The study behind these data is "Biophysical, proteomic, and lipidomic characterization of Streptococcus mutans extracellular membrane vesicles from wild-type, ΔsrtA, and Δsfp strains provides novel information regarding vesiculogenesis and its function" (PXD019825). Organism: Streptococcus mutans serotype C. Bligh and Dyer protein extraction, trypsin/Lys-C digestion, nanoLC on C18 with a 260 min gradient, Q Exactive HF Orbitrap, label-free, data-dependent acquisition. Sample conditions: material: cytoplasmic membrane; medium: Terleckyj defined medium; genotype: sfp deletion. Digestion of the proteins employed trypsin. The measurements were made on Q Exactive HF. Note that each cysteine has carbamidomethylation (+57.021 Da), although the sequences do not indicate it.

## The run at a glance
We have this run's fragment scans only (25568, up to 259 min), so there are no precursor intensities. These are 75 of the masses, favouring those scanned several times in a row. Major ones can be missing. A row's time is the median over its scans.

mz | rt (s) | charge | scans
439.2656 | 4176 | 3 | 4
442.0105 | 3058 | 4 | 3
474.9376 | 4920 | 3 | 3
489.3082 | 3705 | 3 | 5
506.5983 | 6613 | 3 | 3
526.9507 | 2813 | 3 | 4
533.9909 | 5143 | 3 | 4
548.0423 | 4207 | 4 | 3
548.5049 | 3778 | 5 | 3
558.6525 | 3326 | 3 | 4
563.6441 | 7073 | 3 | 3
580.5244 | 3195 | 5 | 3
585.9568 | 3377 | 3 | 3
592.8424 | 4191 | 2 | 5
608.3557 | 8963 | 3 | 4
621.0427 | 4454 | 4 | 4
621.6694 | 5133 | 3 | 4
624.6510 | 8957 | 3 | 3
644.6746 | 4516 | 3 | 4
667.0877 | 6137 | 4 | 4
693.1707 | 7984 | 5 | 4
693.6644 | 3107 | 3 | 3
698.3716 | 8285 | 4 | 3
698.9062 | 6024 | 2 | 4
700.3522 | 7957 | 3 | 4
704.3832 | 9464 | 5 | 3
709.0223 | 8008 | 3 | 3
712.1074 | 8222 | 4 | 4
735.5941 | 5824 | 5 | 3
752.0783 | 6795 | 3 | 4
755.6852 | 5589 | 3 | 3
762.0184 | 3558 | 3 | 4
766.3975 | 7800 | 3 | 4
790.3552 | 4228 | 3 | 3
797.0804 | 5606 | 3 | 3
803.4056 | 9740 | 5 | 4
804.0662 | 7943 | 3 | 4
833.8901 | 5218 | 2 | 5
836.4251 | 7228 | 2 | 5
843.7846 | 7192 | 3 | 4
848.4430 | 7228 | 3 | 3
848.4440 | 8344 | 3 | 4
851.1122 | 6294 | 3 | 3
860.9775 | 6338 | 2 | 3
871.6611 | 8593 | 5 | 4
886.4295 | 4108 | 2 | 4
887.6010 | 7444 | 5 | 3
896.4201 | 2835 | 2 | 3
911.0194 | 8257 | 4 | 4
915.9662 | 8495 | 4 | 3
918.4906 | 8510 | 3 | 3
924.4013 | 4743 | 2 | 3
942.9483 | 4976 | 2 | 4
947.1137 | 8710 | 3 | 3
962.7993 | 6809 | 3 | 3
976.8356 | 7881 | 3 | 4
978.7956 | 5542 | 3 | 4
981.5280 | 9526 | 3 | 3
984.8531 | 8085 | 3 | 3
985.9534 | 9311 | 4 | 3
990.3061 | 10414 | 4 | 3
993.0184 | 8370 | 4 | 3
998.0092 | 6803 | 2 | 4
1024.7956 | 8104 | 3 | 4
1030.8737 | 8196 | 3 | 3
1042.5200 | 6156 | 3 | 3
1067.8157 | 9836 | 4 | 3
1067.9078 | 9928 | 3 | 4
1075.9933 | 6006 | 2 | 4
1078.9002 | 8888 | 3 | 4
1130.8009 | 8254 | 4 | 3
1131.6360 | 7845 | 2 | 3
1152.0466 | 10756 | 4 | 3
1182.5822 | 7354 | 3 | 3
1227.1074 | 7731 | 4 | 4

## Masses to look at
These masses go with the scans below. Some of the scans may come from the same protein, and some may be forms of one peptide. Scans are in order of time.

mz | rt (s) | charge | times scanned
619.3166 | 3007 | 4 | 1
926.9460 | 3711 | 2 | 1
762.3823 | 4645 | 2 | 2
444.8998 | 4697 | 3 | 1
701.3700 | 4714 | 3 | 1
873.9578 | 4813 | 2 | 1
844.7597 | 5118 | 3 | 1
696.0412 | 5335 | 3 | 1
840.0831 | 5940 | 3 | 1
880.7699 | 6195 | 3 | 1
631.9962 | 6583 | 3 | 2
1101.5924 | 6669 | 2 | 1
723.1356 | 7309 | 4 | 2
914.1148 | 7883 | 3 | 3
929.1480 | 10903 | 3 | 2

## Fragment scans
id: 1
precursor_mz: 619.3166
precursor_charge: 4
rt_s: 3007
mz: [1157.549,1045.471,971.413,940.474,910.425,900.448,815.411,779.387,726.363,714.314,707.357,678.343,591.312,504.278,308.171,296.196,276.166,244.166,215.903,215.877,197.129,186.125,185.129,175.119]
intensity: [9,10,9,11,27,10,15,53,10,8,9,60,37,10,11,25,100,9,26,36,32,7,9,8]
Peak labels: 175.119 y1, 186.125 internal GK, 197.129 internal PV, 276.166 y2, 296.196 internal PVV, 308.171 b3, 504.278 y4, 591.312 y5, 678.343 y6, 714.314 b6, 726.363 b13²⁺, 779.387 y7, 910.425 y8, 971.413 b8
Sequences that fit:
#1 VAHNYEEQGKPVVIMTSSLDTR: confident
Source protein: Thymidine kinase (tdk, Q8DU63)

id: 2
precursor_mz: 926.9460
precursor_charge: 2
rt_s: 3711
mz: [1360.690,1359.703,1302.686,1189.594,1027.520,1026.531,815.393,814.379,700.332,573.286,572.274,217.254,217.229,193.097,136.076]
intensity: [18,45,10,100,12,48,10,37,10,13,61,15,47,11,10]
Peak labels: 136.076 Imm-Y, 193.097 a2, 572.274 y5, 700.332 y6, 814.379 y7, 1026.531 y9, 1189.594 y10, 1302.686 y11, 1359.703 y12
Sequences that fit:
#1 GYDSAGIYVINQPENGR: fairly confident
Source protein: Glutamine--fructose-6-phosphate aminotransferase [isomerizing] (glmS, Q8DTY0)

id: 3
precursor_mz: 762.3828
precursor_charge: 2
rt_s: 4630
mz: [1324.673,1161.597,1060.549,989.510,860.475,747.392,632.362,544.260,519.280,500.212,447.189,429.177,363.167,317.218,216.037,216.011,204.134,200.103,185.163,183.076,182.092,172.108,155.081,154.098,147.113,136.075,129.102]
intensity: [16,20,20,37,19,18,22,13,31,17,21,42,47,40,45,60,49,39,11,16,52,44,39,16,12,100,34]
Peak labels: 129.102 y1-H2O, 136.075 Imm-Y, 147.113 y1, 172.108 a2, 182.092 b2-H2O, 183.076 b2-NH3, 200.103 b2, 204.134 y2, 317.218 y3, 363.167 b3, 447.189 b4-NH3, 519.280 y5, 632.362 y6, 747.392 y7, 860.475 y8, 989.510 y9, 1060.549 y10, 1161.597 y11, 1324.673 y12
Sequences that fit:
#1 QAYTAELDLSDIGK: confident
Source protein: Glutamine--fructose-6-phosphate aminotransferase [isomerizing] (glmS, Q8DTY0)

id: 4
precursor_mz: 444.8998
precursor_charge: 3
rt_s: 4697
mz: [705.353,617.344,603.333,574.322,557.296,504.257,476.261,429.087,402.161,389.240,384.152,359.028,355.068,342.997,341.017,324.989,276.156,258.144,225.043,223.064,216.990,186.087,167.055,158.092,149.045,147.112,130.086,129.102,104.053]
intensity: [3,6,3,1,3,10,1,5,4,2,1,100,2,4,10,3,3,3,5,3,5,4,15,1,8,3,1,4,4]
Peak labels: 104.053 Imm-M, 129.102 y1-H2O, 130.086 y1-NH3, 147.112 y1, 158.092 a2, 186.087 b2, 258.144 y2-H2O, 276.156 y2, 384.152 b4-H2O, 389.240 y3, 402.161 b4, 557.296 y5-NH3, 574.322 y5, 705.353 y6
Sequences that fit:
#1 NATDILMQGLEK: confident
Source protein: Glutamine--fructose-6-phosphate aminotransferase [isomerizing] (glmS, Q8DTY0)

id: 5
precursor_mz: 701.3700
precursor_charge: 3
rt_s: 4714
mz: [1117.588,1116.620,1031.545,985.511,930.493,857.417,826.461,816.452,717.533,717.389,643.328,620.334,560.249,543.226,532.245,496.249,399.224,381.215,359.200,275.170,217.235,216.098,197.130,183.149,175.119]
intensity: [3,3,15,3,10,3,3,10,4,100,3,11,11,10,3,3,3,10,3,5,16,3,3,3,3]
Peak labels: 175.119 y1, 197.130 internal VP, 216.098 internal TN, 359.200 y7²⁺, 399.224 internal PSLT, 496.249 b6-CH4SO, 543.226 b6-NH3, 560.249 b6, 620.334 y6, 717.389 y7, 816.452 y8, 857.417 b9, 930.493 y9, 1031.545 y10
Sequences that fit:
#1 ANAM(ox)GVPSLTITNVPGSTLSR: fairly confident
Source protein: Glutamine--fructose-6-phosphate aminotransferase [isomerizing] (glmS, Q8DTY0)

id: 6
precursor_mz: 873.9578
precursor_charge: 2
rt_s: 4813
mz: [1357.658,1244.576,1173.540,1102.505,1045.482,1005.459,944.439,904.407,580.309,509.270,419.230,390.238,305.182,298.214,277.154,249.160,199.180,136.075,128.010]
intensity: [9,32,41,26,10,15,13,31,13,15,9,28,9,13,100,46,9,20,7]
Peak labels: 136.075 Imm-Y, 249.160 a2, 277.154 b2, 305.182 y3, 390.238 b3, 509.270 y5, 580.309 y6, 944.439 y9, 1045.482 y10, 1102.505 y11, 1173.540 y12, 1244.576 y13, 1357.658 y14
Sequences that fit:
#1 IYILAAGTSYNAGFASK: confident
Source protein: Glutamine--fructose-6-phosphate aminotransferase [isomerizing] (glmS, Q8DTY0)

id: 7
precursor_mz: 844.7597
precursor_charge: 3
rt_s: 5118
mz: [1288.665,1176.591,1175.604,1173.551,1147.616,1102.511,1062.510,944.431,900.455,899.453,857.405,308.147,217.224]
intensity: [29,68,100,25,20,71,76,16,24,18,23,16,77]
Against scan 6, the neutral mass is about 785.36 Da heavier. Shared peaks include that scan's y9, y11 and y12. Shifted by that mass: scan 6's b2 to 1062.510 (b9 here), b3 to 1175.604 (b10 here).
Peak labels: 857.405 y8, 899.453 b8, 944.431 y9, 1062.510 b9, 1102.511 y11, 1173.551 y12, 1175.604 b10, 1288.665 b11
Sequences that fit:
#1 SVQEADRIYILAAGTSYNAGFASK: fairly confident
Source protein: Glutamine--fructose-6-phosphate aminotransferase [isomerizing] (glmS, Q8DTY0)

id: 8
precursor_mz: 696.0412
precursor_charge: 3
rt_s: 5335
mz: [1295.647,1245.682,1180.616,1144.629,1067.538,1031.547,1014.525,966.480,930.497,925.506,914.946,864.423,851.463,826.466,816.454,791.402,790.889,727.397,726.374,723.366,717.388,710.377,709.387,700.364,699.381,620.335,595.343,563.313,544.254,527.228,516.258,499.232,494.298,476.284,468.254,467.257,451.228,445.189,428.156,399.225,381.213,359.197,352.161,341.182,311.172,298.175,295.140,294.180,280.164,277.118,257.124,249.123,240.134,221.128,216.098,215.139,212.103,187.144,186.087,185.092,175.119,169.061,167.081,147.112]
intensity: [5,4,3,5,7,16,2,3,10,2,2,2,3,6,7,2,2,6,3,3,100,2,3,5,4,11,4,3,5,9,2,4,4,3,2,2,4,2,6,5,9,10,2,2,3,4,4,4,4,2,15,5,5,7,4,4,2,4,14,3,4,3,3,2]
Compared with scan 5, this peptide measures about 15.99 Da lighter. Shared peaks include scan 5's y1, y6, y7, y7²⁺, y8, y9 and y10. Shifted by that mass: scan 5's b6 to 544.254.
Peak labels: 167.081 internal PS-H2O, 169.061 b2-NH3, 175.119 y1, 185.092 internal PS, 186.087 b2, 187.144 internal LT-CO, 215.139 internal LT, 216.098 internal TN, 257.124 b3, 280.164 internal PSL-H2O, 298.175 internal PSL, 311.172 internal NVP, 341.182 internal GVPS, 359.197 y7²⁺, 399.225 internal PSLT, 428.156 b5-NH3, 445.189 b5, 476.284 y4, 516.258 a6, 527.228 b6-NH3, 544.254 b6, 563.313 y5, 620.335 y6, 699.381 y7-H2O, 700.364 y7-NH3, 717.388 y7, 816.454 y8, 930.497 y9, 1014.525 y10-NH3, 1031.547 y10, 1144.629 y11, 1245.682 y12
Sequences that fit:
#1 ANAMGVPSLTITNVPGSTLSR: fairly confident
Source protein: Glutamine--fructose-6-phosphate aminotransferase [isomerizing] (glmS, Q8DTY0)
Apparently also in the isolation window: GSITFEGVDITDKSNDIFK (3+), giving 147.112 y1, 294.180 y2, 723.366 y6, 851.463 y7, 1067.538 y9, 1180.616 y10, 1295.647 y11

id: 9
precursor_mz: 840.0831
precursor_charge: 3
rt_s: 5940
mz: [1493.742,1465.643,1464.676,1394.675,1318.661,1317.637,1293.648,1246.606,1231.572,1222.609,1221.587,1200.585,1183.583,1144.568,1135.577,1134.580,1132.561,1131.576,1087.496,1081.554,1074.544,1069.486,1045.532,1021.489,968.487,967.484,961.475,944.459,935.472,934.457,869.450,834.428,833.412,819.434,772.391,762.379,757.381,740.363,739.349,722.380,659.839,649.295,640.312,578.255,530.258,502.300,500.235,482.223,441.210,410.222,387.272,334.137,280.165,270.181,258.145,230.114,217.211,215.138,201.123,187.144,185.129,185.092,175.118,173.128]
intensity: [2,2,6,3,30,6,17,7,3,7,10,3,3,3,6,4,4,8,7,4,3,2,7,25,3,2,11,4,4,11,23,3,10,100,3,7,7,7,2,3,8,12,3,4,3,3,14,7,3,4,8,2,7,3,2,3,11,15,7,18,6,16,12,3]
Peak labels: 173.128 internal SL-CO, 175.118 y1, 185.092 internal PS, 185.129 internal LA, 201.123 internal SL, 387.272 y3, 410.222 y7²⁺, 441.210 b5-H2O, 500.235 internal PSISD, 502.300 y4, 530.258 b6, 640.312 b7-H2O, 659.839 y12²⁺, 722.380 y6, 740.363 b8-NH3, 757.381 b8, 819.434 y7, 934.457 y8, 1021.489 y9, 1069.486 b12-H2O, 1087.496 b12, 1134.580 y10, 1200.585 b13, 1318.661 y12
Sequences that fit:
#1 SGNSLAQVSDAGLPSISDPGYDLVR: confident
Source protein: Ribosomal RNA small subunit methyltransferase I (rsmI, A0AAX1K2L7)

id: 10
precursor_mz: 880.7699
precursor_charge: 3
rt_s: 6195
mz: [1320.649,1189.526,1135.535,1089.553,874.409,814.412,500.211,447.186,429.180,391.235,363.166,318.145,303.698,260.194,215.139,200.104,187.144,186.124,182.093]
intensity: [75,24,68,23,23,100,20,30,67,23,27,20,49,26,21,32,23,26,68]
Peak labels: 182.093 b2-H2O, 186.124 internal GK, 200.104 b2, 260.194 y2, 363.166 b3, 391.235 y3, 447.186 b4-NH3, 814.412 y6, 874.409 b8-H2O, 1135.535 y9, 1189.526 b11-H2O, 1320.649 b12
Sequences that fit:
#1 QAYTAELDLSDIGKGTYPYYMLK: fairly confident
Source protein: Glutamine--fructose-6-phosphate aminotransferase [isomerizing] (glmS, Q8DTY0)

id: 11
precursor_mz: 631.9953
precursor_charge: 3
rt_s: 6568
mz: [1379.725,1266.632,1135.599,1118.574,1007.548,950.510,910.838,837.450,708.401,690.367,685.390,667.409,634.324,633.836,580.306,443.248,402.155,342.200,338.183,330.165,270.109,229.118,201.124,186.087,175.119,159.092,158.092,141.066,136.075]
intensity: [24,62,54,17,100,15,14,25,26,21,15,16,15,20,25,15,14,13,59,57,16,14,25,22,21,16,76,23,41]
Relative to scan 4, the neutral mass is about 561.29 Da heavier. Shared peaks include scan 4's b2 and b4. Moved by the same mass: that scan's y1 to 708.401 (y5 here), y2 to 837.450 (y6 here), y5 to 1135.599 (y9 here), y6 to 1266.632 (y10 here).
Peak labels: 136.075 Imm-Y, 158.092 a2, 175.119 y1, 186.087 b2, 201.124 internal DI-CO, 229.118 internal DI, 270.109 b3-NH3, 330.165 internal TDI, 338.183 y2, 342.200 internal DIL, 402.155 b4, 443.248 internal TDIL, 580.306 y4, 633.836 y10²⁺, 690.367 y11²⁺, 708.401 y5, 837.450 y6, 1007.548 y8, 1118.574 y9-NH3, 1135.599 y9, 1266.632 y10, 1379.725 y11
Sequences that fit:
#1 NATDILMQGLEKLEYR: confident
Source protein: Glutamine--fructose-6-phosphate aminotransferase [isomerizing] (glmS, Q8DTY0)

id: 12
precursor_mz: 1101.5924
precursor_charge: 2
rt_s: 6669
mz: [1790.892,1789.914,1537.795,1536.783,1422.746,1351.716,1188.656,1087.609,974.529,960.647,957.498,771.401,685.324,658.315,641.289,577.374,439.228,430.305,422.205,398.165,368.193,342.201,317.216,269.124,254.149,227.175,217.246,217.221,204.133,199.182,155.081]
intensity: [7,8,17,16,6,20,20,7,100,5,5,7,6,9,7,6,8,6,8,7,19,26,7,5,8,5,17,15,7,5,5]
Peak labels: 155.081 internal PG, 199.182 a2, 204.133 y2, 227.175 b2, 254.149 internal PGV, 269.124 internal PGN, 317.216 y3, 342.201 b3, 368.193 internal PGVN, 398.165 internal PGNE, 430.305 y4, 439.228 internal PGVNA, 577.374 y5, 658.315 internal PGNEFL, 957.498 y9-NH3, 974.529 y9, 1087.609 y10, 1188.656 y11, 1351.716 y12, 1422.746 y13, 1536.783 y14, 1537.795 y14 iso1, 1789.914 y17
Sequences that fit:
#1 ILDAPGVNAYTLPGNEFLLGK: confident
Source protein: NAD(P)H-dependent oxidoreductase (IGS65_002795, A0AAX1K3Y3)

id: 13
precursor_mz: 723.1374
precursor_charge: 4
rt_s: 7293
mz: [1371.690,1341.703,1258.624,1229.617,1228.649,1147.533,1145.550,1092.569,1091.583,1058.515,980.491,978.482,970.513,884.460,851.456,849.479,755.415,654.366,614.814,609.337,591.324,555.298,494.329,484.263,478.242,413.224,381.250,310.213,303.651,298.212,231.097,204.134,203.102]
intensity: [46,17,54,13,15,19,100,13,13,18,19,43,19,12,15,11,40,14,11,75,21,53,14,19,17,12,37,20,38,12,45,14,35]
Peak labels: 203.102 internal ET-CO, 231.097 internal ET, 298.212 internal LAL, 310.213 internal PVL, 381.250 internal PVLA, 413.224 y3, 478.242 b5-H2O, 484.263 y4, 494.329 internal PVLAL, 555.298 y5, 591.324 b6-H2O, 609.337 b6, 654.366 y6, 755.415 y7, 851.456 b8, 884.460 y8, 980.491 b9, 1058.515 y10, 1145.550 y11, 1258.624 y12
Sequences that fit:
#1 HGTISLIEEGTPVLALISSSETVAAHTR: fairly confident
Source protein: Glutamine--fructose-6-phosphate aminotransferase [isomerizing] (glmS, Q8DTY0)

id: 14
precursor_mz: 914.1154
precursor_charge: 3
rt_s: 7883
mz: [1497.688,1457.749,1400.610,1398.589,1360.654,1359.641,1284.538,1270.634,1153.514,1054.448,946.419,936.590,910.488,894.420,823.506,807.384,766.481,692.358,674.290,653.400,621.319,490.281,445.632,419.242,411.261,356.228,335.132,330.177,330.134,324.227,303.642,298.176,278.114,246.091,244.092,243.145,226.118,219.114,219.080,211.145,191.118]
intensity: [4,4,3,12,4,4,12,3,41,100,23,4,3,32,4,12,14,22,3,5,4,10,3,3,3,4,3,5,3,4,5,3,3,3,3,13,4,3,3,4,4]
Peak labels: 211.145 internal PL, 226.118 b2-NH3, 243.145 b2, 244.092 internal GEG, 246.091 internal NM, 278.114 internal YN, 298.176 internal SPL, 324.227 internal PLL, 330.177 b3, 335.132 internal GYN, 411.261 internal SPLL, 419.242 y3, 490.281 y4, 621.319 y5, 653.400 b6, 692.358 y6, 766.481 b7, 807.384 y7, 823.506 b8, 894.420 y8, 936.590 b9, 1054.448 y9, 1153.514 y10, 1398.589 y12
Sequences that fit:
#1 NKSPLLIGLGEGYNMVCSDAMAMIR: confident
Source protein: Glutamine--fructose-6-phosphate aminotransferase [isomerizing] (glmS, Q8DTY0)

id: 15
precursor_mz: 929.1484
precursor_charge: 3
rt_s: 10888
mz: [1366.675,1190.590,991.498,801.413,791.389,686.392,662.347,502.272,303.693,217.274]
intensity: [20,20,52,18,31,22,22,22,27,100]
Peak labels: 662.347 y6, 791.389 y7, 991.498 y9, 1190.590 y11
Sequences that fit:
#1 EALEFDLVHELSIVAQSIEASLSER: tentative
Source protein: Glutamine--fructose-6-phosphate aminotransferase [isomerizing] (glmS, Q8DTY0), if the peptide is right

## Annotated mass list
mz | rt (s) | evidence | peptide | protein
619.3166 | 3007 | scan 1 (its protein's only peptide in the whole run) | VAHNYEEQGKPVVIMTSSLDTR | tdk (rests on one peptide)
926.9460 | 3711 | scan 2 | GYDSAGIYVINQPENGR | glmS
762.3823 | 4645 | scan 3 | QAYTAELDLSDIGK | glmS
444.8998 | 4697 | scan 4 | NATDILMQGLEK | glmS
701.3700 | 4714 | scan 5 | ANAM(ox)GVPSLTITNVPGSTLSR | glmS
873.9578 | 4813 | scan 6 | IYILAAGTSYNAGFASK | glmS
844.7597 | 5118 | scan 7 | SVQEADRIYILAAGTSYNAGFASK | glmS
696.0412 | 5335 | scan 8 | ANAMGVPSLTITNVPGSTLSR | glmS
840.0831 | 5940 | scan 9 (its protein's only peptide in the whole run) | SGNSLAQVSDAGLPSISDPGYDLVR | rsmI (rests on one peptide)
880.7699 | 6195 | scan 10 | QAYTAELDLSDIGKGTYPYYMLK | glmS
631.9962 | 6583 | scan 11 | NATDILMQGLEKLEYR | glmS
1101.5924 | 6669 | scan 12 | ILDAPGVNAYTLPGNEFLLGK | NAD(P)H-dependent oxidoreductase (A0AAX1K3Y3)
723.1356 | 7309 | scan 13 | HGTISLIEEGTPVLALISSSETVAAHTR | glmS
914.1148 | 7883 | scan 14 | NKSPLLIGLGEGYNMVCSDAMAMIR | glmS
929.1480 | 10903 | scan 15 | EALEFDLVHELSIVAQSIEASLSER (uncertain) | glmS, if the peptide is right

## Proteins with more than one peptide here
- Scans 2, 3, 4, 5, 6, 7, 8, 10, 11, 13 and 14: 10 peptides of Glutamine--fructose-6-phosphate aminotransferase [isomerizing] (glmS, Q8DTY0). These scans cover residues 12-44, 175-199, 233-255, 287-310, 361-381 and 503-530 of its 604 residues. Scan 15 may belong here too.